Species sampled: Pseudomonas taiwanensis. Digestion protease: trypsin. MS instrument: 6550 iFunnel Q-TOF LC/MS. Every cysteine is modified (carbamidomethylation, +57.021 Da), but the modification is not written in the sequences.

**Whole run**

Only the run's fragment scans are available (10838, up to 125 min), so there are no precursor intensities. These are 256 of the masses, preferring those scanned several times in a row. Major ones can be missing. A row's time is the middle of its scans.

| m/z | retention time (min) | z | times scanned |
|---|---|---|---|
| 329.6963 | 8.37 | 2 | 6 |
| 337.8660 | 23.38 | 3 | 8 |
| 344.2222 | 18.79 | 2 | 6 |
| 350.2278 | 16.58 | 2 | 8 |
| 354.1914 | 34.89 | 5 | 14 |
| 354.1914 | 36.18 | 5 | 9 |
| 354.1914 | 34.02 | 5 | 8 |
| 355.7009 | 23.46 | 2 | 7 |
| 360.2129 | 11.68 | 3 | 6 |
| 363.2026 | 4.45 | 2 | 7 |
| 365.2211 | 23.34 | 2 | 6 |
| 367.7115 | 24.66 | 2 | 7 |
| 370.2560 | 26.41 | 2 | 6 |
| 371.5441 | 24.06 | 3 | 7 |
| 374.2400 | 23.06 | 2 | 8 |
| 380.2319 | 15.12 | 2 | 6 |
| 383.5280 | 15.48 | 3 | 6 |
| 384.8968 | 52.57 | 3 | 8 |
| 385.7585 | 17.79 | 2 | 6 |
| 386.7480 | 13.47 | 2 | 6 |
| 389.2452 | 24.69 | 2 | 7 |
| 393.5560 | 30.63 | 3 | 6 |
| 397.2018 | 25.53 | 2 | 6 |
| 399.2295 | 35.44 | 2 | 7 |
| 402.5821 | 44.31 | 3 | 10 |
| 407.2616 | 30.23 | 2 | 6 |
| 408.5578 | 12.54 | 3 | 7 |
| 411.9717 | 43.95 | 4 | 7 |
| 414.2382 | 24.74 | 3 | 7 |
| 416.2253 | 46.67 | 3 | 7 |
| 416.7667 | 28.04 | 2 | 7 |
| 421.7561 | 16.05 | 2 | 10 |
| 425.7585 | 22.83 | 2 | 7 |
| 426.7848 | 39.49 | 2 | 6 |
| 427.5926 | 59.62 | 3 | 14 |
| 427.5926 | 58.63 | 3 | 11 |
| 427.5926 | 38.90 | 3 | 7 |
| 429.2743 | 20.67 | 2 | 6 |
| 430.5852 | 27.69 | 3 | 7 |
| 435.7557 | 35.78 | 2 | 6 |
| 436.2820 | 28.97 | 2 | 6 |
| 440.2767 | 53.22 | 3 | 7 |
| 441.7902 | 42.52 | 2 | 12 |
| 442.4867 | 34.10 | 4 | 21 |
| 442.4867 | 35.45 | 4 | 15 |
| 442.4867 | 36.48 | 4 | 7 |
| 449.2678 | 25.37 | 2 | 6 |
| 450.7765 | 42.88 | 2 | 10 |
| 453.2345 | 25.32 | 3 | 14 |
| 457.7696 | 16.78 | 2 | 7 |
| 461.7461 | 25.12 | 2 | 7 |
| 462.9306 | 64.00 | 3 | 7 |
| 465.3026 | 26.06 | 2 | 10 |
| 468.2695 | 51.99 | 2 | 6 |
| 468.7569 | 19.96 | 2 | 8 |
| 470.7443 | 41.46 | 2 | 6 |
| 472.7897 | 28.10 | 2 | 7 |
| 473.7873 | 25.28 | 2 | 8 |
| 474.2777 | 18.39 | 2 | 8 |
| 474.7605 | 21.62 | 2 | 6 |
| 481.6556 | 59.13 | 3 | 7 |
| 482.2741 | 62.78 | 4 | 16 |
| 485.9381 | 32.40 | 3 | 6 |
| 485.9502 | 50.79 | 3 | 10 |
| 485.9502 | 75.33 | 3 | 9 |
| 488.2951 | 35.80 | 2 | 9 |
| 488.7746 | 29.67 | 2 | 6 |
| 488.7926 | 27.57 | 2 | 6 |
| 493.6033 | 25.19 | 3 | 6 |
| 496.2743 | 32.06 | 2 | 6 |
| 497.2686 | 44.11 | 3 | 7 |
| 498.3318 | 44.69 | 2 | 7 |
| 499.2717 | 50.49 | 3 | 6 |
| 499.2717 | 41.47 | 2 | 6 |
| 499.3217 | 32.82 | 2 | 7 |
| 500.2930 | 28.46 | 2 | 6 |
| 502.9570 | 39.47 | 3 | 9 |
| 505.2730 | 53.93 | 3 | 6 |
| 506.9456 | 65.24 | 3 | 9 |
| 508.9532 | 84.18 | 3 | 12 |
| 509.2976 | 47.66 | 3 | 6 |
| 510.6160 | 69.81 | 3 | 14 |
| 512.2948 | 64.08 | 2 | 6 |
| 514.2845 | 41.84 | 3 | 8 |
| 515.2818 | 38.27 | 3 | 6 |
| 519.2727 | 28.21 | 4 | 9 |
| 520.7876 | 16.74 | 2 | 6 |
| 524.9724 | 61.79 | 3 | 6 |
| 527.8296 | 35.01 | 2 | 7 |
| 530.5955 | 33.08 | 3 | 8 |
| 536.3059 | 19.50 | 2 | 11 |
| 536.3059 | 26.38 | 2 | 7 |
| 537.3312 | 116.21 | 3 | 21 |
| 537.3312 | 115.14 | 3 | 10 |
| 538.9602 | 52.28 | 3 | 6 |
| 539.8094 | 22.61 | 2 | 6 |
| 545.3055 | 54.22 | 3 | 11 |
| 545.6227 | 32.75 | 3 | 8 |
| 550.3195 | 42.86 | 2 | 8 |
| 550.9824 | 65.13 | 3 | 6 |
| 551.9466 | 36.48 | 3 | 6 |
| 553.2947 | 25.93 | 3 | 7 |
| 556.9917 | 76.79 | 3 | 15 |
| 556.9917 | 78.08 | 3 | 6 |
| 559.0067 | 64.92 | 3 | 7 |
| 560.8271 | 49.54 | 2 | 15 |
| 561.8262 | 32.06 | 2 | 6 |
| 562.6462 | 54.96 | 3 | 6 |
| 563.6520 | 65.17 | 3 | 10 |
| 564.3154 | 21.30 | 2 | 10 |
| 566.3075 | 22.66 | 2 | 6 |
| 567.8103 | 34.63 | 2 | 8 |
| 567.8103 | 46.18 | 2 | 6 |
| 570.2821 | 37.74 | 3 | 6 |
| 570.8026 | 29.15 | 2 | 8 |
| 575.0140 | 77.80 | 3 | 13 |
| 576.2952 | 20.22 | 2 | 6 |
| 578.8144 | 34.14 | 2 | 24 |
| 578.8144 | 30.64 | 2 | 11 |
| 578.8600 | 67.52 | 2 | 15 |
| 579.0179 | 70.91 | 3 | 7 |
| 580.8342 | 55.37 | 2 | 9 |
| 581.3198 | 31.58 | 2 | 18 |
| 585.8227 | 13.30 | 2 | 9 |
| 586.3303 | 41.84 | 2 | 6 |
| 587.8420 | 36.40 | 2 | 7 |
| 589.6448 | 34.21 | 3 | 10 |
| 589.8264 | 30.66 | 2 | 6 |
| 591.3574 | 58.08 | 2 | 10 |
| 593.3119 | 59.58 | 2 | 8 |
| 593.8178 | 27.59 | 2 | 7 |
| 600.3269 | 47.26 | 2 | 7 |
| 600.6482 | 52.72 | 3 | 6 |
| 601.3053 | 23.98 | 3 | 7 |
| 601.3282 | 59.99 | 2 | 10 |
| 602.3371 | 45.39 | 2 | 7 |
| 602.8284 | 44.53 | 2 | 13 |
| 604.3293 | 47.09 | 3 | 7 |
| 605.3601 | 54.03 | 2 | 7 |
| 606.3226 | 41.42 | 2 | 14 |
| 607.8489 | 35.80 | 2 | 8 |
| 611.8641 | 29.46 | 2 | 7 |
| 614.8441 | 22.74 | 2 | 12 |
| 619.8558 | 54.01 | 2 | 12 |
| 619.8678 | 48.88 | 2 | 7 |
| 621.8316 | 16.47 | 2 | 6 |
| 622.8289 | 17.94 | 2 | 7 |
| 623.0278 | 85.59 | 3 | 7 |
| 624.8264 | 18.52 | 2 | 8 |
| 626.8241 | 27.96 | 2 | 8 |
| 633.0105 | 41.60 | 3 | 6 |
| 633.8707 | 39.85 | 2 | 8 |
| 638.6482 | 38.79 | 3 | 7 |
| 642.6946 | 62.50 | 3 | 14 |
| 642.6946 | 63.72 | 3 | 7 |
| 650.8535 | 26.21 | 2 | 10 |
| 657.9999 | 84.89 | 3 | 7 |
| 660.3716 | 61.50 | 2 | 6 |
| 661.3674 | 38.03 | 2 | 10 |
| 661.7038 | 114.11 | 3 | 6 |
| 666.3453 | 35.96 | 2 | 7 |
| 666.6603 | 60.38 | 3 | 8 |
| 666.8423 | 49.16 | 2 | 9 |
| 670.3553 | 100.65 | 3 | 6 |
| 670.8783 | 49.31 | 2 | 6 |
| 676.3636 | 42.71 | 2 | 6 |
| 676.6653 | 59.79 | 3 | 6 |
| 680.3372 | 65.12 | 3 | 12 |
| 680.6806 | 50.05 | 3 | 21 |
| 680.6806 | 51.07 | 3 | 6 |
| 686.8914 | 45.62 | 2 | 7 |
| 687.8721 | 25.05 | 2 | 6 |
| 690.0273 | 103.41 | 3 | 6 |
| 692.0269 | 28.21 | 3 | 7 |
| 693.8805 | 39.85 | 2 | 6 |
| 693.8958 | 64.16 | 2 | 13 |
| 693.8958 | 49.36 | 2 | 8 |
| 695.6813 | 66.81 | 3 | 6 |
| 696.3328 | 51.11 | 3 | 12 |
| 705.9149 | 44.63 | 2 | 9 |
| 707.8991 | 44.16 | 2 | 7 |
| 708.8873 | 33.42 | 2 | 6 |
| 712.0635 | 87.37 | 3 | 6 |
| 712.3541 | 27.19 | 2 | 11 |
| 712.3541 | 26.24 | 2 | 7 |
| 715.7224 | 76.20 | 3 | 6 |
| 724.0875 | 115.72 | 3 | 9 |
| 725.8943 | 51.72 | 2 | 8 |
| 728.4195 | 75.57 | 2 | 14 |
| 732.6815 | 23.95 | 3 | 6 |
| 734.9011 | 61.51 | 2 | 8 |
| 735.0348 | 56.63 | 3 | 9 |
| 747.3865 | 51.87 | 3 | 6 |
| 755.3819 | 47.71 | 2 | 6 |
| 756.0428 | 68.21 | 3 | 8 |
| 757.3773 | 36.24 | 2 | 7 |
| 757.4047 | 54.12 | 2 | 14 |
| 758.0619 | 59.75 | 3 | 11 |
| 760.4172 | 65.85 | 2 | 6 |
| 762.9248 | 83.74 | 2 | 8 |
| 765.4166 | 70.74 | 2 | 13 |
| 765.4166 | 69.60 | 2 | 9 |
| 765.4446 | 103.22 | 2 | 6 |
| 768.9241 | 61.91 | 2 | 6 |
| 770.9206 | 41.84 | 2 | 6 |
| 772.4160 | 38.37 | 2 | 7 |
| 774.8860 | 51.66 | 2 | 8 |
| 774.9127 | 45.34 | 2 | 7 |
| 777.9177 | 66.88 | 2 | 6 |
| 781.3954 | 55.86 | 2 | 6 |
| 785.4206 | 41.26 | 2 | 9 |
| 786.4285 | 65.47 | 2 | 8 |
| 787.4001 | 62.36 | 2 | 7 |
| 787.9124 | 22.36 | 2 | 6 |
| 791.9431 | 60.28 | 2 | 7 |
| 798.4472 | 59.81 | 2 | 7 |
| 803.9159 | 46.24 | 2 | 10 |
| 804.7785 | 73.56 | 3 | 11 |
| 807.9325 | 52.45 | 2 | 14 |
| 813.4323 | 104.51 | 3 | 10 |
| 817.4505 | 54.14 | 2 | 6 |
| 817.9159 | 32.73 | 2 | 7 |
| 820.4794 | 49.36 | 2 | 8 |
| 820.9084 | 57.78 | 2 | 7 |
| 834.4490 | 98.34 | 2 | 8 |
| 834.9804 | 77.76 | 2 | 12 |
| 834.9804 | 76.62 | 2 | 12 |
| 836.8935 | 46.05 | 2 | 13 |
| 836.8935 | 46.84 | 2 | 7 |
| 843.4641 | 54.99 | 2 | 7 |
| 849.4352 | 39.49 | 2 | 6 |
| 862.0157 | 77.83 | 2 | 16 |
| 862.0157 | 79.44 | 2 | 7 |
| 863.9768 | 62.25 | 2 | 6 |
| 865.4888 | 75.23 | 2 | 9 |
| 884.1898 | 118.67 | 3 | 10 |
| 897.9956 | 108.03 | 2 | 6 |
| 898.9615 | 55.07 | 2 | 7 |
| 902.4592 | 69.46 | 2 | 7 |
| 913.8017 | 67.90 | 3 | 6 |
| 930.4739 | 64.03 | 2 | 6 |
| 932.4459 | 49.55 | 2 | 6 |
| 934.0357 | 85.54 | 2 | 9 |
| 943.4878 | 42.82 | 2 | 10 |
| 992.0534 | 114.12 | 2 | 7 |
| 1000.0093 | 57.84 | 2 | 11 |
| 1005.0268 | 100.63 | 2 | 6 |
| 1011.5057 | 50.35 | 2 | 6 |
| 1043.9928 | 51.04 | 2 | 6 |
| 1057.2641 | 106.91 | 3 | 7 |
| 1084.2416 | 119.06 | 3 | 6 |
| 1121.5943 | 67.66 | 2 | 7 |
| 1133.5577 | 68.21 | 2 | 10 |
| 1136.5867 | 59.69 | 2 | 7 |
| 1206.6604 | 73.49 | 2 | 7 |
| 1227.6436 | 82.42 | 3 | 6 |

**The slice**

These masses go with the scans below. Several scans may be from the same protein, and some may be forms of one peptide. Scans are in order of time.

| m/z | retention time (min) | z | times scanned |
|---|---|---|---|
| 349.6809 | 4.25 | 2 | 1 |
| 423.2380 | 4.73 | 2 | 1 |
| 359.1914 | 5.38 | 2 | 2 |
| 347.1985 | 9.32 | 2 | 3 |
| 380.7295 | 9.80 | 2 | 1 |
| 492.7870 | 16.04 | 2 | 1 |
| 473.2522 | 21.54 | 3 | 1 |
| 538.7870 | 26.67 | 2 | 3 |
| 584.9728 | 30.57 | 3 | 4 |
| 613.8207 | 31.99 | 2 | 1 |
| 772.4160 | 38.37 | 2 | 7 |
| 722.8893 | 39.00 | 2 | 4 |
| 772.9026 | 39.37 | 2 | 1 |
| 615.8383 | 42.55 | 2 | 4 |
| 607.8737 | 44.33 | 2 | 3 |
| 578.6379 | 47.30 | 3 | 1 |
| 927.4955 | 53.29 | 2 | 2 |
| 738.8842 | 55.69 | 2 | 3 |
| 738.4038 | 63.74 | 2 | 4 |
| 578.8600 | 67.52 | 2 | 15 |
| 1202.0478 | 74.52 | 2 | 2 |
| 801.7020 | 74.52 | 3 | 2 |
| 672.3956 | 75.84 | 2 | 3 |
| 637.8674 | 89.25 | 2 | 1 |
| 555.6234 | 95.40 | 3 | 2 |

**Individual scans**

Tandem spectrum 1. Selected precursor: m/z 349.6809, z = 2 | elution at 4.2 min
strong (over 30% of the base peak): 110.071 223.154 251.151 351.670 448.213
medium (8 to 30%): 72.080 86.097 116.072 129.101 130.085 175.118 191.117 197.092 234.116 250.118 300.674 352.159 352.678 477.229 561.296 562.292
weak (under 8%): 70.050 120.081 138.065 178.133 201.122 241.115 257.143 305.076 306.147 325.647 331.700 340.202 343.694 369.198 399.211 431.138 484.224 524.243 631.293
Candidate sequences: not identified

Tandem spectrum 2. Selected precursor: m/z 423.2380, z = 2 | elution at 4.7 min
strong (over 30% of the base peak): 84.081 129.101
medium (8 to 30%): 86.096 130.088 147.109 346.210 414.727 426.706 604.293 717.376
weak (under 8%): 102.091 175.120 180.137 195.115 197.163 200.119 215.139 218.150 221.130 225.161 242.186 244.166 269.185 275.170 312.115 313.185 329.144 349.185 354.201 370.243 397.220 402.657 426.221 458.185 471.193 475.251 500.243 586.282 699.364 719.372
Candidate sequences: {"KLEEAGAK": "99%"}
From: Large ribosomal subunit protein bL12 (rplL, A0ABR6VEH1)
Interpreted peaks: immonium K-17 at 84.081, immonium L/I at 86.096, y1-18 at 129.101, y1-17 at 130.088, y2 at 218.150, b2-17 at 225.161, b2 at 242.186, y3 at 275.170, int. EAGA at 329.144, y4 at 346.210, b3-17 at 354.201, p-17^2+ at 414.727, y5 at 475.251, y6-18 at 586.282, y6 at 604.293, b7 at 699.364, y7 at 717.376

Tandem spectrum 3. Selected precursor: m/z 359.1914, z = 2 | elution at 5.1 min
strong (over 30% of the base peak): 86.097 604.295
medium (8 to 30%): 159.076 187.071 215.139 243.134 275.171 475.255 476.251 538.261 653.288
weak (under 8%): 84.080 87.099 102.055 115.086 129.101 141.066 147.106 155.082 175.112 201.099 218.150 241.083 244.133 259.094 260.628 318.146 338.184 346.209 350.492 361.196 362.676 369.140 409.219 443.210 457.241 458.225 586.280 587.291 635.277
Against scan 2, this peptide measures about 128.09 Da lighter. The peaks in common include scan 2's y2, y3, y4, y5 and y6.
Candidate sequences: {"LEEAGAK": "99%"}
From: Large ribosomal subunit protein bL12 (rplL, A0ABR6VEH1)
Interpreted peaks: immonium K-17 at 84.080, immonium L/I at 86.097, immonium L/I isotope at 87.099, immonium E at 102.055, a2 at 215.139, y2 at 218.150, int. EE-18 at 241.083, b2 at 243.134, int. EE at 259.094, y3 at 275.171, y4 at 346.209, b4 at 443.210, y5-18 at 457.241, y5-17 at 458.225, y5 at 475.255, y6-18 at 586.280, y6 at 604.295

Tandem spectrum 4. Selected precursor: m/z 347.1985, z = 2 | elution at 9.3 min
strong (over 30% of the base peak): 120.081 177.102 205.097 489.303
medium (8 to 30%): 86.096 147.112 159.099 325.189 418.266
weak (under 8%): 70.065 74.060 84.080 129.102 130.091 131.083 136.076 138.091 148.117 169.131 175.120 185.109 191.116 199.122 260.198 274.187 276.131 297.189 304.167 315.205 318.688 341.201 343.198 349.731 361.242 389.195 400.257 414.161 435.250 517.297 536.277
Candidate sequences: {"GFAGTIK": "99%"}
From: Large ribosomal subunit protein uL3 (rplC, A0ABR6VE40)
Interpreted peaks: immonium T at 74.060, immonium K-17 at 84.080, immonium L/I at 86.096, immonium F at 120.081, y1-18 at 129.102, y1 at 147.112, y1 isotope at 148.117, a2 at 177.102, b2 at 205.097, y2 at 260.198, b3 at 276.131, y6^2+ at 318.688, int. AGTI at 343.198, y3 at 361.242, y4-18 at 400.257, y4 at 418.266, y5 at 489.303

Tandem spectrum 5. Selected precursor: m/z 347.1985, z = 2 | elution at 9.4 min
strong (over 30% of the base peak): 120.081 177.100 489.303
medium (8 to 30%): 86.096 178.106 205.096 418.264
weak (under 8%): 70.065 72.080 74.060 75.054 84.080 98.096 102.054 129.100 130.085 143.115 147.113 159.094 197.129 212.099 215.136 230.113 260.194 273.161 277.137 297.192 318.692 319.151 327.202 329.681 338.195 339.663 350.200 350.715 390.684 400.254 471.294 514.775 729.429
The same precursor as scan 4 and at about the same time. The peaks in common include scan 4's b2, y1, y2, y4, y5 and y6^2+.
Candidate sequences: {"GFAGTIK": "98%"}
From: Large ribosomal subunit protein uL3 (rplC, A0ABR6VE40)
Interpreted peaks: immonium T at 74.060, immonium K-17 at 84.080, immonium L/I at 86.096, immonium F at 120.081, y1-18 at 129.100, y1-17 at 130.085, y1 at 147.113, a2 at 177.100, b2 at 205.096, int. AGT at 230.113, y2 at 260.194, y6^2+ at 318.692, p-18^2+ at 338.195, y4-18 at 400.254, y4 at 418.264, y5-18 at 471.294, y5 at 489.303

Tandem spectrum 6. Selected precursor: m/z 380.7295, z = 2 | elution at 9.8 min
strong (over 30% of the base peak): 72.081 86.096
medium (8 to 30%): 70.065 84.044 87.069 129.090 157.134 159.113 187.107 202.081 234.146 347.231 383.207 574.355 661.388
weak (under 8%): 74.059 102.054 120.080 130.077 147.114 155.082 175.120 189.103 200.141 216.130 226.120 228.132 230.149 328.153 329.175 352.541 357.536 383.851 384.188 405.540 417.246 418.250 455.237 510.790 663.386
Candidate sequences: {"VSNLLSK": "95%"}
From: Glycine--tRNA ligase beta subunit (glyS, A0ABR6V774)
Interpreted peaks: immonium V at 72.081, immonium L/I at 86.096, y1 at 147.114, a2 at 159.113, b2 at 187.107, int. SN at 202.081, y2 at 234.146, y3 at 347.231, y5 at 574.355, y6 at 661.388

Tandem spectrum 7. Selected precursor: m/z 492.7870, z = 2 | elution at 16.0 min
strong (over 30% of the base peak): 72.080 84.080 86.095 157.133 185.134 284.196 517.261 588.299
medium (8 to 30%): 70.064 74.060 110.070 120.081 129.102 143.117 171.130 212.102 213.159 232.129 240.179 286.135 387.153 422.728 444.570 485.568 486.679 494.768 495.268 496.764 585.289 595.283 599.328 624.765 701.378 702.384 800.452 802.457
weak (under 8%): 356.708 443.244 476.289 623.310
Candidate sequences: {"ALVIAPADSK": "90%"}
From: Sugar ABC transporter substrate-binding protein (HU747_00735, A0ABR6V2I6)
Interpreted peaks: immonium P at 70.064, immonium V at 72.080, immonium K-17 at 84.080, immonium L/I at 86.095, y1-18 at 129.102, a2 at 157.133, int. LV at 213.159, b3 at 284.196, y5 at 517.261, y6 at 588.299, y7 at 701.378, y8 at 800.452

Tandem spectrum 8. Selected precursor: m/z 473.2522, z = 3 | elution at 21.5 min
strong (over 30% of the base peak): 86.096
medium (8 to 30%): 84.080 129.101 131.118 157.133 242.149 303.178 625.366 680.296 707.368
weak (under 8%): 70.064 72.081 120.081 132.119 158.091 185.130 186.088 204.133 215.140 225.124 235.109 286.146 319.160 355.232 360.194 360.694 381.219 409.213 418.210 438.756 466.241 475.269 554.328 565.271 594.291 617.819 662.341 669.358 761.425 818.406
Candidate sequences: {"ALKPGSALDFDQR": "99%"}
From: Glycine--tRNA ligase beta subunit (glyS, A0ABR6V774)
Interpreted peaks: immonium P at 70.064, immonium K-17 at 84.080, immonium L/I at 86.096, immonium F at 120.081, a2 at 157.133, y1-17 at 158.091, b2 at 185.130, y2-17 at 286.146, y2 at 303.178, y3 at 418.210, b6 at 554.328, y4 at 565.271, b7 at 625.366, y5 at 680.296

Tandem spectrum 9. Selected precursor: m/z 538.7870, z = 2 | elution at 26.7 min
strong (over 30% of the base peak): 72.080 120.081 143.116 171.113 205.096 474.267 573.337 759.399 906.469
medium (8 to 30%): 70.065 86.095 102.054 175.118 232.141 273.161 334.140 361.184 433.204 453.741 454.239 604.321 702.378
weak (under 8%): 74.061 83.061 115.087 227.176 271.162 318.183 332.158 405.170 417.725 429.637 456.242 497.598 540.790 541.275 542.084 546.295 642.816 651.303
Candidate sequences: {"AVFGEVIEGR": "99%"}
From: Peptidyl-prolyl cis-trans isomerase (HU747_06075, A0ABR6V422)
Interpreted peaks: immonium V at 72.080, immonium L/I at 86.095, immonium E at 102.054, immonium F at 120.081, a2 at 143.116, b2 at 171.113, y1 at 175.118, int. FG at 205.096, y2 at 232.141, b3 at 318.183, int. FGE at 334.140, y3 at 361.184, y8^2+ at 453.741, y8^2+ isotope at 454.239, y4 at 474.267, y5 at 573.337, y6 at 702.378, y7 at 759.399, y8 at 906.469

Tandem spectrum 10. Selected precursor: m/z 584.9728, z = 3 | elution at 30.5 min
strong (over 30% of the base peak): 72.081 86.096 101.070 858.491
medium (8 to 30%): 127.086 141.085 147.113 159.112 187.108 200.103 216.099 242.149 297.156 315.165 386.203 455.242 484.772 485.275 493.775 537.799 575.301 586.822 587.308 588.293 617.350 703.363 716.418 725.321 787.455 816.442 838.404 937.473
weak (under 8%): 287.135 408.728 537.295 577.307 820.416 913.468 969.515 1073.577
Candidate sequences: {"LSTNHGDIVLQLDAEK": "90%"}
From: Peptidyl-prolyl cis-trans isomerase (HU747_06075, A0ABR6V422)
Interpreted peaks: immonium V at 72.081, immonium L/I at 86.096, immonium Q at 101.070, y1 at 147.113, y7^2+ at 408.728, y5 at 575.301, y6 at 703.363, b7 at 725.321, y7 at 816.442, y15^2+ at 820.416, b8 at 838.404, b9 at 937.473

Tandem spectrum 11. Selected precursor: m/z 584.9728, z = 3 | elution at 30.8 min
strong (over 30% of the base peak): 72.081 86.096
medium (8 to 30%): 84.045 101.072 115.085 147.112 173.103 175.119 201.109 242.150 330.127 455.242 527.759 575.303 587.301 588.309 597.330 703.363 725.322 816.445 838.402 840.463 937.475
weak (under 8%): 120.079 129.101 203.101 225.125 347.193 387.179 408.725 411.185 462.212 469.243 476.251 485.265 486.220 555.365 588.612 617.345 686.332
The same precursor as scan 10 and at about the same time. Shared peaks include scan 10's b7, b8, b9, y1, y5, y6, y7 and y7^2+.
Candidate sequences: {"LSTNHGDIVLQLDAEK": "99%"}
From: Peptidyl-prolyl cis-trans isomerase (HU747_06075, A0ABR6V422)
Interpreted peaks: immonium V at 72.081, immonium E-18 at 84.045, immonium L/I at 86.096, immonium Q at 101.072, y1-18 at 129.101, y1 at 147.112, int. LQ at 242.150, y3 at 347.193, y7^2+ at 408.725, y4 at 462.212, b9^2+ at 469.243, y5 at 575.303, y6-17 at 686.332, y6 at 703.363, b7 at 725.322, y7 at 816.445, b8 at 838.402, b9 at 937.475

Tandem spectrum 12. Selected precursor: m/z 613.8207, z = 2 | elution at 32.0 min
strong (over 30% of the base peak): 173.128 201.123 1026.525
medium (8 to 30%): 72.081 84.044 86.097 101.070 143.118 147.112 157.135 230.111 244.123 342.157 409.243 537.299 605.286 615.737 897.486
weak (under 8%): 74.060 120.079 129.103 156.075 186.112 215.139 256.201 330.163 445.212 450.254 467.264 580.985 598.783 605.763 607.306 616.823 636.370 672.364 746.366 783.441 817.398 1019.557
Candidate sequences: {"TVENFVQYVK": "99%"}
From: Peptidyl-prolyl cis-trans isomerase (HU747_06075, A0ABR6V422)
Interpreted peaks: immonium V at 72.081, a1 at 74.060, immonium E-18 at 84.044, immonium Q at 101.070, immonium F at 120.079, y1-18 at 129.103, y1 at 147.112, a2 at 173.128, b2 at 201.123, b3 at 330.163, y3 at 409.243, y4 at 537.299, y5 at 636.370, y6 at 783.441, y7 at 897.486, y8 at 1026.525

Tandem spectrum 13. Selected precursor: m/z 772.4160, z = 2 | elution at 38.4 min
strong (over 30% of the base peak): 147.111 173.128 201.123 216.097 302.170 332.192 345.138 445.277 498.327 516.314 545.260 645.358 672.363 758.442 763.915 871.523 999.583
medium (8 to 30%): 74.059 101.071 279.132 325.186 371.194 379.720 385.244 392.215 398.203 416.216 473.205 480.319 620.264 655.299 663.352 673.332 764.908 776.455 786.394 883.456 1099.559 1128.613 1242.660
Candidate sequences: {"SLTNEQIIEAIGQK": "99%"}
From: Large ribosomal subunit protein bL12 (rplL, A0ABR6VEH1)
Interpreted peaks: immonium T at 74.059, immonium Q at 101.071, y1 at 147.111, a2 at 173.128, b2 at 201.123, int. TN at 216.097, b3 at 302.170, y3 at 332.192, int. TNE at 345.138, int. EQI at 371.194, y7^2+ at 379.720, b4-18 at 398.203, b4 at 416.216, y4 at 445.277, y5 at 516.314, b5 at 545.260, y6 at 645.358, b6-18 at 655.299, y12-18^2+ at 663.352, y12^2+ at 672.363, y7 at 758.442, p-17^2+ at 763.915, b7 at 786.394, y8 at 871.523, y9 at 999.583, b10 at 1099.559, y10 at 1128.613, y11 at 1242.660

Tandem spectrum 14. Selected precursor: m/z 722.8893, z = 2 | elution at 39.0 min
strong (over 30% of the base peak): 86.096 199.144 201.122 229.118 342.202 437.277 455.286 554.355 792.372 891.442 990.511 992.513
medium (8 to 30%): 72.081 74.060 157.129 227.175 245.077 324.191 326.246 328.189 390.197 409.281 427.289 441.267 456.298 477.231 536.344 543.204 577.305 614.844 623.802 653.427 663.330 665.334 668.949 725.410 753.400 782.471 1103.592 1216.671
Candidate sequences: {"EVLLVVESVSNEK": "99%"}
From: Transcription termination/antitermination protein NusA (nusA, A0A7L9GL23)
Interpreted peaks: immonium V at 72.081, immonium L/I at 86.096, int. VV at 199.144, a2 at 201.122, int. LL at 227.175, b2 at 229.118, b3-18 at 324.191, int. VLL at 326.246, int. VVE at 328.189, b3 at 342.202, y3 at 390.197, a4 at 427.289, b4-18 at 437.277, int. LVVE at 441.267, b4 at 455.286, y4 at 477.231, b5-18 at 536.344, b5 at 554.355, b6 at 653.427, y6 at 663.330, b7 at 782.471, y7 at 792.372, y8 at 891.442, y9 at 990.511, y10 at 1103.592, y11 at 1216.671

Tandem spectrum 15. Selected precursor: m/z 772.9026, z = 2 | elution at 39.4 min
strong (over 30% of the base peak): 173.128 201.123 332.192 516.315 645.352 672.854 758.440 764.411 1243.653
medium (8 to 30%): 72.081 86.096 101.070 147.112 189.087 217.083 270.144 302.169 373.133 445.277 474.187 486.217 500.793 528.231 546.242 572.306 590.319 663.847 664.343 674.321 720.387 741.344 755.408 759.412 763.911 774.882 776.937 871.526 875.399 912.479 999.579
Against scan 13, this peptide measures about 0.97 Da heavier. Recurring here: that scan's y1, y3, y4, y5, y6, y7, y8 and y9. Moved by the same mass, divided by the ion's charge: scan 13's b5 to 546.242, y11 to 1243.653, y12^2+ to 672.854.
Candidate sequences: {"SLTN(deam)EQIIEAIGQK": "98%"}
From: Large ribosomal subunit protein bL12 (rplL, A0ABR6VEH1)
Interpreted peaks: immonium L/I at 86.096, immonium Q at 101.070, y1 at 147.112, a2 at 173.128, int. TN(deam)-28 at 189.087, b2 at 201.123, int. TN(deam) at 217.083, b3 at 302.169, y3 at 332.192, int. N(deam)EQ at 373.133, y4 at 445.277, int. N(deam)EQI at 486.217, y5 at 516.315, b5-18 at 528.231, b5 at 546.242, y6 at 645.352, y12-18^2+ at 663.847, y12-17^2+ at 664.343, y12^2+ at 672.854, y13-18^2+ at 720.387, y7 at 758.440, p-18^2+ at 763.911, p-17^2+ at 764.411, y8 at 871.526, y9 at 999.579, y11 at 1243.653

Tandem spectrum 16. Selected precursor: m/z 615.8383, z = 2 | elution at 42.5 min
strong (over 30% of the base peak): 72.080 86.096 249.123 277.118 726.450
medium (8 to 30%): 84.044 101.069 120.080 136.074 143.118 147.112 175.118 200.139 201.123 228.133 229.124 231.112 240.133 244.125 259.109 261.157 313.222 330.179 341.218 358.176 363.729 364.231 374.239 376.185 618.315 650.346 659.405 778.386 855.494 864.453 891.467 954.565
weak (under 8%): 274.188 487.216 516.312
Candidate sequences: {"EFVEPLAALNK": "50%", "EFVEPLAAINK": "50%"}
From: Acyl-CoA dehydrogenase C-terminal domain-containing protein (HU747_18345, A0ABR6VAY8)
Interpreted peaks, taking the likeliest candidate: immonium V at 72.080, immonium E-18 at 84.044, immonium L/I at 86.096, immonium F at 120.080, y1 at 147.112, int. LN-28 at 200.139, int. LN at 228.133, y2-17 at 244.125, a2 at 249.123, b2-18 at 259.109, y2 at 261.157, b2 at 277.118, b3-18 at 358.176, y7^2+ at 363.729, y3 at 374.239, b3 at 376.185, b4-18 at 487.216, y5 at 516.312, y7 at 726.450, y8 at 855.494, y9 at 954.565

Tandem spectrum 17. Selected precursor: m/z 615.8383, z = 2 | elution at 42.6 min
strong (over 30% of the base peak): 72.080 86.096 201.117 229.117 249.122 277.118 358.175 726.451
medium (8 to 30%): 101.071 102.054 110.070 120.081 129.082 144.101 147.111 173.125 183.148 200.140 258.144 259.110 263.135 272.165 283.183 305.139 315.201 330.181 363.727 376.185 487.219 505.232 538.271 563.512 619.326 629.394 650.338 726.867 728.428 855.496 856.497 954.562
Candidate sequences: {"EFVEPLAALNK": "50%", "EFVEPLAAINK": "50%"}
From: Acyl-CoA dehydrogenase C-terminal domain-containing protein (HU747_18345, A0ABR6VAY8)
Interpreted peaks, taking the likeliest candidate: immonium V at 72.080, immonium L/I at 86.096, a1 at 102.054, immonium F at 120.081, y1 at 147.111, int. VE at 229.117, a2 at 249.122, b2-18 at 259.110, b2 at 277.118, y6^2+ at 315.201, b3-18 at 358.175, y7^2+ at 363.727, b3 at 376.185, b4-18 at 487.219, b4 at 505.232, y6 at 629.394, y7 at 726.451, y8 at 855.496, y9 at 954.562

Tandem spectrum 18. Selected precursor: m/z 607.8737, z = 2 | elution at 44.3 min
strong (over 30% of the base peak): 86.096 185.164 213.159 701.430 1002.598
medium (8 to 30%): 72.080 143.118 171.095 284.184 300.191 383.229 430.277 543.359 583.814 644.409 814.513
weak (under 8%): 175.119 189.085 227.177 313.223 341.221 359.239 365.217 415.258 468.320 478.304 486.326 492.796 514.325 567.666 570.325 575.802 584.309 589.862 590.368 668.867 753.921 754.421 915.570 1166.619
Candidate sequences: {"LVSTLGTLAAIR": "99%"}
From: Probable membrane transporter protein (ICN73_04045, A0A7L9GI35)
Interpreted peaks: immonium V at 72.080, immonium L/I at 86.096, y1 at 175.119, a2 at 185.164, int. ST at 189.085, b2 at 213.159, b3 at 300.191, y3 at 359.239, b4-18 at 383.229, y4 at 430.277, a5 at 486.326, y10-18^2+ at 492.796, b5 at 514.325, y5 at 543.359, y6 at 644.409, y7 at 701.430, y8 at 814.513, y9 at 915.570, y10 at 1002.598

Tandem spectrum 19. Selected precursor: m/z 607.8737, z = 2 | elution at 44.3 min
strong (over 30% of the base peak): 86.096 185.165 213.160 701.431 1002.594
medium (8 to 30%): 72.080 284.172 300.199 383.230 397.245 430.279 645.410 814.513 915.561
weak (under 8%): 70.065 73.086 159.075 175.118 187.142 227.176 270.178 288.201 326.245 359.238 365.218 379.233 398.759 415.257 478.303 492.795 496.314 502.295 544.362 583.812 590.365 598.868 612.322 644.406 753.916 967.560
Same precursor as scan 18 and at about the same time. Recurring here: that scan's y1, y3, y4, y6, y7, y8, y9 and y10.
Candidate sequences: {"LVSTLGTLAAIR": "99%"}
From: Probable membrane transporter protein (ICN73_04045, A0A7L9GI35)
Interpreted peaks: immonium V at 72.080, immonium L/I at 86.096, int. GT at 159.075, y1 at 175.118, a2 at 185.165, b2 at 213.160, y2 at 288.201, y3 at 359.238, b4-18 at 383.230, y8-18^2+ at 398.759, y4 at 430.279, y10-18^2+ at 492.795, b5-18 at 496.314, p-18^2+ at 598.868, y6 at 644.406, y7 at 701.431, y8 at 814.513, y9 at 915.561, y10 at 1002.594

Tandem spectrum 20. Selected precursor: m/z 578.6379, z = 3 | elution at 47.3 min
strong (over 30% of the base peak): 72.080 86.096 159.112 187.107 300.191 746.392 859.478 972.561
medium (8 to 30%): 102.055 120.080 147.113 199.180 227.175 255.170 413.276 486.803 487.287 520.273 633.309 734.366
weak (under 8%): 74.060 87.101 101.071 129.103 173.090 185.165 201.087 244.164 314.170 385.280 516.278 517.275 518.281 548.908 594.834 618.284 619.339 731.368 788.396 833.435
Candidate sequences: {"AELFAAGQLVDVTGQSK": "99%"}
From: Large ribosomal subunit protein uL3 (rplC, A0ABR6VE40)
Interpreted peaks: immonium V at 72.080, y1^2+ at 74.060, immonium L/I at 86.096, immonium L/I isotope at 87.101, immonium Q at 101.071, immonium E at 102.055, immonium F at 120.080, y1-18 at 129.103, y1 at 147.113, a2 at 173.090, b2 at 201.087, b3 at 314.170, y5 at 520.273, y6 at 619.339, y7 at 734.366, b8 at 788.396, y8 at 833.435

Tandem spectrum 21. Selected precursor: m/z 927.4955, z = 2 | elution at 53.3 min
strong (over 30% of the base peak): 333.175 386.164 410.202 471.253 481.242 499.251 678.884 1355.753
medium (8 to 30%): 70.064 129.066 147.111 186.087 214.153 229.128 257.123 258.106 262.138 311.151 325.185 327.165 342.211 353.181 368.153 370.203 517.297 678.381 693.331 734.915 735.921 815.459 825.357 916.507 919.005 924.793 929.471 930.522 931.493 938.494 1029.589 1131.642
Candidate sequences: {"GAGAELPQTLTGAAVAIADK": "99%"}
From: Glycine--tRNA ligase beta subunit (glyS, A0ABR6V774)
Interpreted peaks: immonium P at 70.064, b2 at 129.066, y1 at 147.111, b3 at 186.087, a4 at 229.128, b4 at 257.123, int. GAE at 258.106, y2 at 262.138, int. PQT at 327.165, y3 at 333.175, b5-18 at 368.153, b5 at 386.164, a6 at 471.253, b6-18 at 481.242, b6 at 499.251, y5 at 517.297, y14^2+ at 678.381, y14^2+ isotope at 678.884, y15^2+ at 734.915, y9 at 815.459, y10 at 916.507, b10 at 938.494, y11 at 1029.589, y14 at 1355.753

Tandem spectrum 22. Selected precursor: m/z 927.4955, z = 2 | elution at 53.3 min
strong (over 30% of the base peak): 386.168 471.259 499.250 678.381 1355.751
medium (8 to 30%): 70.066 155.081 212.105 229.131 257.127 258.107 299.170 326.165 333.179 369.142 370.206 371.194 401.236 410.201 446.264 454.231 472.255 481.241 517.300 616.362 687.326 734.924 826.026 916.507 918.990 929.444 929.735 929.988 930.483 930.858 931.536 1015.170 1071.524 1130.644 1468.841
Same precursor as scan 21 and at about the same time. Shared peaks include scan 21's b5, b6, y3, y5, y10, y14, y14^2+ and y15^2+.
Candidate sequences: {"GAGAELPQTLTGAAVAIADK": "90%"}
From: Glycine--tRNA ligase beta subunit (glyS, A0ABR6V774)
Interpreted peaks: immonium P at 70.066, a4 at 229.131, b4 at 257.127, int. GAE at 258.107, int. GAAV at 299.170, y3 at 333.179, int. GAEL at 371.194, b5 at 386.168, y4 at 446.264, a6 at 471.259, b6-18 at 481.241, b6 at 499.250, y5 at 517.300, y6 at 616.362, y14^2+ at 678.381, y15^2+ at 734.924, y10 at 916.507, p-17^2+ at 918.990, y12 at 1130.644, y14 at 1355.751, y15 at 1468.841

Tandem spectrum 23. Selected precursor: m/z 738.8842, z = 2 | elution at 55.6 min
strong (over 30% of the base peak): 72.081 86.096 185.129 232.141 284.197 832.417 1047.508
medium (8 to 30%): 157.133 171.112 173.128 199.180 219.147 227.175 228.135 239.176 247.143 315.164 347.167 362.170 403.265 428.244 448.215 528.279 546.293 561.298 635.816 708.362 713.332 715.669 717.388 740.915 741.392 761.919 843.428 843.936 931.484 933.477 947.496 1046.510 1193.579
Candidate sequences: {"LAVFDVDGVLTDGR": "99%"}
From: 3-deoxy-D-manno-octulosonate 8-phosphate phosphatase KdsC (ICN73_01610, A0A7L9GGT3)
Interpreted peaks: immonium V at 72.081, immonium L/I at 86.096, a2 at 157.133, int. AV at 171.112, b2 at 185.129, int. VF-28 at 219.147, y2 at 232.141, int. VF at 247.143, b3 at 284.197, y3 at 347.167, int. VFD at 362.170, y4 at 448.215, b5-18 at 528.279, b5 at 546.293, y5 at 561.298, y7 at 717.388, y8 at 832.417, y9 at 931.484, y10 at 1046.510, y10 isotope at 1047.508, y11 at 1193.579

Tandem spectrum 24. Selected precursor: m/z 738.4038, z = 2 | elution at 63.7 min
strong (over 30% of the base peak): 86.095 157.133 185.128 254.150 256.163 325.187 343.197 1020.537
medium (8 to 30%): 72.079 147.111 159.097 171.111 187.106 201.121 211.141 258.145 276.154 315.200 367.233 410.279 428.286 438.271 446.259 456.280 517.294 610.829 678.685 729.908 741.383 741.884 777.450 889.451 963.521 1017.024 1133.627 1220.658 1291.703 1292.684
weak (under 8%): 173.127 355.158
Candidate sequences: {"ALASLGDAFLAGIEK": "99%"}
From: Glycine--tRNA ligase beta subunit (glyS, A0ABR6V774)
Interpreted peaks: immonium L/I at 86.095, y1 at 147.111, a2 at 157.133, int. LG at 171.111, int. SL-28 at 173.127, b2 at 185.128, int. SL at 201.121, b3 at 256.163, y2-18 at 258.145, y2 at 276.154, a4 at 315.200, b4-18 at 325.187, b4 at 343.197, a5 at 428.286, b5-18 at 438.271, y4 at 446.259, b5 at 456.280, y5 at 517.294, y12^2+ at 610.829, p-17^2+ at 729.908, y7 at 777.450, y9 at 963.521, y10 at 1020.537, y11 at 1133.627, y12 at 1220.658, y13 at 1291.703

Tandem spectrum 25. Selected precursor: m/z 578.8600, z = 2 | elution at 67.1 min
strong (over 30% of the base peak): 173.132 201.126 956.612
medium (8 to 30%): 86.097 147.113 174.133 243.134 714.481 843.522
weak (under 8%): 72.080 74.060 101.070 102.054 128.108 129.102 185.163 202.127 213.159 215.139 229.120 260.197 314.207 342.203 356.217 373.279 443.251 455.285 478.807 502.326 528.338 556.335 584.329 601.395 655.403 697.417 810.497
Candidate sequences: {"TVLEIVELIK": "99%"}
From: Large ribosomal subunit protein bL12 (rplL, A0ABR6VEH1)
Interpreted peaks: immonium V at 72.080, a1 at 74.060, immonium L/I at 86.097, immonium E at 102.054, y1-18 at 129.102, y1 at 147.113, a2 at 173.132, int. VL-28 at 185.163, b2 at 201.126, int. VL at 213.159, int. LE-28 at 215.139, int. VE at 229.120, int. LE at 243.134, y2 at 260.197, b3 at 314.207, int. VLE at 342.203, int. LEI at 356.217, y3 at 373.279, b4 at 443.251, int. VLEI at 455.285, y8^2+ at 478.807, y4 at 502.326, y9^2+ at 528.338, b5 at 556.335, y5 at 601.395, b6 at 655.403, y6 at 714.481, y7 at 843.522, y8 at 956.612

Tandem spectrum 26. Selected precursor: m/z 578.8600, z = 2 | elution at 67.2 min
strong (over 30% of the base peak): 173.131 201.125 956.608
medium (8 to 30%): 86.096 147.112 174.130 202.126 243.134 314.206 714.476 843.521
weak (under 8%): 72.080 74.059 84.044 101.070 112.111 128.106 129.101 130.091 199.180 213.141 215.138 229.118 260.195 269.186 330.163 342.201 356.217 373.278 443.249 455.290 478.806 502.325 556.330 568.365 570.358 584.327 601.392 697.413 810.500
Same precursor as scan 25 and at about the same time. Recurring here: scan 25's y2, y3, y4, y5, y6, y7, y8 and y8^2+.
Candidate sequences: {"TVLEIVELIK": "99%"}
From: Large ribosomal subunit protein bL12 (rplL, A0ABR6VEH1)
Interpreted peaks: immonium V at 72.080, a1 at 74.059, immonium E-18 at 84.044, immonium L/I at 86.096, y1-18 at 129.101, y1 at 147.112, a2 at 173.131, b2 at 201.125, b2 isotope at 202.126, int. LE-28 at 215.138, int. VE at 229.118, int. LE at 243.134, y2 at 260.195, b3 at 314.206, int. VLE at 342.201, int. LEI at 356.217, y3 at 373.278, b4 at 443.249, int. VLEI at 455.290, y8^2+ at 478.806, y4 at 502.325, b5 at 556.330, p-17^2+ at 570.358, y5 at 601.392, y6 at 714.476, y7 at 843.521, y8 at 956.608

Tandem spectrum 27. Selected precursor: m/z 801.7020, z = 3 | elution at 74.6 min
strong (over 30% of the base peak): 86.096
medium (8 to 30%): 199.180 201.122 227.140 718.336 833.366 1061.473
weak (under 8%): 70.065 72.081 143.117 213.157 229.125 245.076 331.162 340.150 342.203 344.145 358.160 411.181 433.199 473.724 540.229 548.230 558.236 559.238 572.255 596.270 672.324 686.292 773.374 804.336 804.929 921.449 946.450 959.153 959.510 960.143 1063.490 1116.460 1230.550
Candidate sequences: {"EDLAEQSIDDLLDIDGIDEER": "99%"}
From: Transcription termination/antitermination protein NusA (nusA, A0A7L9GL23)
Interpreted peaks: immonium L/I at 86.096, int. SI at 201.122, b2 at 245.076, y5^2+ at 331.162, b3-18 at 340.150, int. DLL at 342.203, int. IDD at 344.145, b3 at 358.160, b4-18 at 411.181, y3 at 433.199, y8^2+ at 473.724, b5-18 at 540.229, y4 at 548.230, b5 at 558.236, b6 at 686.292, y6 at 718.336, y7 at 833.366, y8 at 946.450, y9 at 1061.473, b10 at 1116.460

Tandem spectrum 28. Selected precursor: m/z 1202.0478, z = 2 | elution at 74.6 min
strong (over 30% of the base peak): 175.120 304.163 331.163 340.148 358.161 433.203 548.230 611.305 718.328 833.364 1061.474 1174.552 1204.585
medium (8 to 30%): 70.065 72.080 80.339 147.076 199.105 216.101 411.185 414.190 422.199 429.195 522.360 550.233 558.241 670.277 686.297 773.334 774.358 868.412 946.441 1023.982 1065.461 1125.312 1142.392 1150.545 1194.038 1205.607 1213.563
The same neutral mass as scan 27, in a different charge state and at about the same time. Shared peaks include that scan's b5, b6, y3, y4, y6, y7, y8 and y9.
Candidate sequences: {"EDLAEQSIDDLLDIDGIDEER": "99%"}
From: Transcription termination/antitermination protein NusA (nusA, A0A7L9GL23)
Interpreted peaks: y1 at 175.120, y2 at 304.163, b3-18 at 340.148, b3 at 358.161, b4-18 at 411.185, b4 at 429.195, y3 at 433.203, y4 at 548.230, b5 at 558.241, b6 at 686.297, y6 at 718.328, b7 at 773.334, y7 at 833.364, b8-18 at 868.412, y8 at 946.441, y9 at 1061.474, y10 at 1174.552

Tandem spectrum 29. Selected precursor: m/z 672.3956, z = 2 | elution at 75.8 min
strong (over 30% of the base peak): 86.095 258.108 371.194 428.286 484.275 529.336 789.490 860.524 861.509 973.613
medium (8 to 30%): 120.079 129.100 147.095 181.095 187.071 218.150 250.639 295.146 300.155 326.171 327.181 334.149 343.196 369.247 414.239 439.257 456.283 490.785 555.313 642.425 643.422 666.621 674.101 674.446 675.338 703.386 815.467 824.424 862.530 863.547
Candidate sequences: {"ADALLAFLTPIAK": "99%"}
From: Acyl-CoA dehydrogenase C-terminal domain-containing protein (HU747_18345, A0ABR6VAY8)
Interpreted peaks: immonium L/I at 86.095, immonium F at 120.079, b2 at 187.071, y2 at 218.150, b3 at 258.108, int. DAL at 300.155, a4 at 343.196, int. ALLA at 369.247, b4 at 371.194, y4 at 428.286, a5 at 456.283, b5 at 484.275, y5 at 529.336, b6 at 555.313, y6 at 642.425, y7 at 789.490, b8 at 815.467, y8 at 860.524, y9 at 973.613

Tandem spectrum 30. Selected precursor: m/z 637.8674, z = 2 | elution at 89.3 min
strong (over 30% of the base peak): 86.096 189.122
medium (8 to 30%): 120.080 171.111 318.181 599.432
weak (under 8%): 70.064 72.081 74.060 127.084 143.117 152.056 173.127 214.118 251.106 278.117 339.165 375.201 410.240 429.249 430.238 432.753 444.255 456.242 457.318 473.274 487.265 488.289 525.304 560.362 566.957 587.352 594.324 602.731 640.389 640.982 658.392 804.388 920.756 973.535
Candidate sequences: {"GLFLGVADISLLG": "99%"}
From: Glycine--tRNA ligase beta subunit (glyS, A0ABR6V774)
Interpreted peaks: immonium V at 72.081, immonium L/I at 86.096, immonium F at 120.080, a2 at 143.117, b2 at 171.111, y2 at 189.122, b3 at 318.181, b5 at 488.289, b6 at 587.352, b7-18 at 640.389, b7 at 658.392, b10 at 973.535

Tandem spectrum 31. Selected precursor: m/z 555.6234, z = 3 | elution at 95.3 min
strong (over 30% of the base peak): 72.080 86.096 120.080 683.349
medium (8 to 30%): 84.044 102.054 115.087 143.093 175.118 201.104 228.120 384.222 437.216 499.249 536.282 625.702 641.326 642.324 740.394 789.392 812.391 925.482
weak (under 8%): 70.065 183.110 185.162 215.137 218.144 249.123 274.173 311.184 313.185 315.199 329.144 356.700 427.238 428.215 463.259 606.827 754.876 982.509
Candidate sequences: {"AAGLAEQVLEFVFDR": "99%"}
From: Glycine--tRNA ligase beta subunit (glyS, A0ABR6V774)
Interpreted peaks: immonium V at 72.080, immonium E-18 at 84.044, immonium L/I at 86.096, immonium E at 102.054, a2 at 115.087, immonium F at 120.080, y1 at 175.118, b4 at 313.185, int. AEQ at 329.144, b5 at 384.222, int. AEQV at 428.215, y3 at 437.216, y4 at 536.282, b7 at 641.326, y5 at 683.349, b8 at 740.394, y6 at 812.391, y7 at 925.482, b10 at 982.509

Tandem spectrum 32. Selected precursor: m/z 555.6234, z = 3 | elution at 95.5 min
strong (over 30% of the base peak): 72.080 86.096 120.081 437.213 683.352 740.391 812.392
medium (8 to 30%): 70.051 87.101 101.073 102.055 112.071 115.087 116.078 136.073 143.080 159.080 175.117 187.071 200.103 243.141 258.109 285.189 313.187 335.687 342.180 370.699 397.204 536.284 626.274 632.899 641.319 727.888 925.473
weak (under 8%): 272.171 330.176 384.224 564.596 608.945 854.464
The same precursor as scan 31 and at about the same time. Shared peaks include that scan's b7, b8, y1, y3, y4, y5, y6 and y7.
Candidate sequences: {"AAGLAEQVLEFVFDR": "99%"}
From: Glycine--tRNA ligase beta subunit (glyS, A0ABR6V774)
Interpreted peaks: immonium V at 72.080, immonium L/I at 86.096, immonium L/I isotope at 87.101, immonium E at 102.055, a2 at 115.087, immonium F at 120.081, b2 at 143.080, y1 at 175.117, b3 at 200.103, int. EQ at 258.109, a4 at 285.189, b4 at 313.187, y5^2+ at 342.180, b5 at 384.224, y3 at 437.213, y4 at 536.284, b7 at 641.319, y5 at 683.352, b8 at 740.391, y6 at 812.392, y7 at 925.473

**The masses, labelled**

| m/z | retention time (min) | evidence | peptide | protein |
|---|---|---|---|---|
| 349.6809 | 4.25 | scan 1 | unknown | - |
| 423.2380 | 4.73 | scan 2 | KLEEAGAK | rplL |
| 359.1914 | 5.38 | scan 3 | LEEAGAK | rplL |
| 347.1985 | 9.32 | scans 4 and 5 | GFAGTIK | rplC |
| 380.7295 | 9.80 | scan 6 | VSNLLSK | glyS |
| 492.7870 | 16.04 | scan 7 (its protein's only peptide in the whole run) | ALVIAPADSK | Sugar ABC transporter substrate-binding protein (A0ABR6V2I6) (rests on one peptide) |
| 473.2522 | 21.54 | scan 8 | ALKPGSALDFDQR | glyS |
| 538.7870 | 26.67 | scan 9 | AVFGEVIEGR | Peptidyl-prolyl cis-trans isomerase (A0ABR6V422) |
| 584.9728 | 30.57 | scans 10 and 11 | LSTNHGDIVLQLDAEK | Peptidyl-prolyl cis-trans isomerase (A0ABR6V422) |
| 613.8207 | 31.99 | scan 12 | TVENFVQYVK | Peptidyl-prolyl cis-trans isomerase (A0ABR6V422) |
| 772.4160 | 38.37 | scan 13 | SLTNEQIIEAIGQK | rplL |
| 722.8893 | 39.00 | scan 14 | EVLLVVESVSNEK | nusA |
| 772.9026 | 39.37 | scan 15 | SLTN(deam)EQIIEAIGQK | rplL |
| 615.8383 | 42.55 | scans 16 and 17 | EFVEPLAALNK (I or L uncertain) | Acyl-CoA dehydrogenase C-terminal domain-containing protein (A0ABR6VAY8) |
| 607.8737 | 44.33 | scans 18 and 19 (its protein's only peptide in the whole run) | LVSTLGTLAAIR | Probable membrane transporter protein (A0A7L9GI35) (rests on one peptide) |
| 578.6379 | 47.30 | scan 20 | AELFAAGQLVDVTGQSK | rplC |
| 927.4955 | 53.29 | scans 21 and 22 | GAGAELPQTLTGAAVAIADK | glyS |
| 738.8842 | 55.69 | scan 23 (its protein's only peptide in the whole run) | LAVFDVDGVLTDGR | 3-deoxy-D-manno-octulosonate 8-phosphate phosphatase KdsC (A0A7L9GGT3) (rests on one peptide) |
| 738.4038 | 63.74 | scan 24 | ALASLGDAFLAGIEK | glyS |
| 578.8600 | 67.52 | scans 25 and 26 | TVLEIVELIK | rplL |
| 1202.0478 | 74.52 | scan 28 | EDLAEQSIDDLLDIDGIDEER | nusA |
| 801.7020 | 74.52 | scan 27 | EDLAEQSIDDLLDIDGIDEER | nusA |
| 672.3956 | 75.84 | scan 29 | ADALLAFLTPIAK | Acyl-CoA dehydrogenase C-terminal domain-containing protein (A0ABR6VAY8) |
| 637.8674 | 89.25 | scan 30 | GLFLGVADISLLG | glyS |
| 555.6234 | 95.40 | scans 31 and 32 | AAGLAEQVLEFVFDR | glyS |

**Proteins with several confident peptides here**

- Scans 2, 3, 13, 15, 25 and 26: 4 peptides of Large ribosomal subunit protein bL12 (rplL, A0ABR6VEH1). These scans cover residues 2-25 and 111-118 of its 122 residues.
- Scans 4, 5 and 20: 2 peptides of Large ribosomal subunit protein uL3 (rplC, A0ABR6VE40). These scans cover residues 98-114 and 117-123 of its 211 residues.
- Scans 6, 8, 21, 22, 24, 30, 31 and 32: 6 peptides of Glycine--tRNA ligase beta subunit (glyS, A0ABR6V774). These scans cover residues 19-33, 433-452, 512-526, 546-558, 581-587 and 672-684 of its 684 residues.
- Scans 9, 10, 11 and 12: 3 peptides of Peptidyl-prolyl cis-trans isomerase (HU747_06075, A0ABR6V422). These scans cover residues 6-21, 25-34 and 123-132 of its 166 residues.
- Scans 14, 27 and 28: 2 peptides of Transcription termination/antitermination protein NusA (nusA, A0A7L9GL23). These scans cover residues 4-16 and 459-479 of its 493 residues.
- Scans 16, 17 and 29: 2 peptides of Acyl-CoA dehydrogenase C-terminal domain-containing protein (HU747_18345, A0ABR6VAY8). These scans cover residues 386-398 and 486-496 of its 601 residues.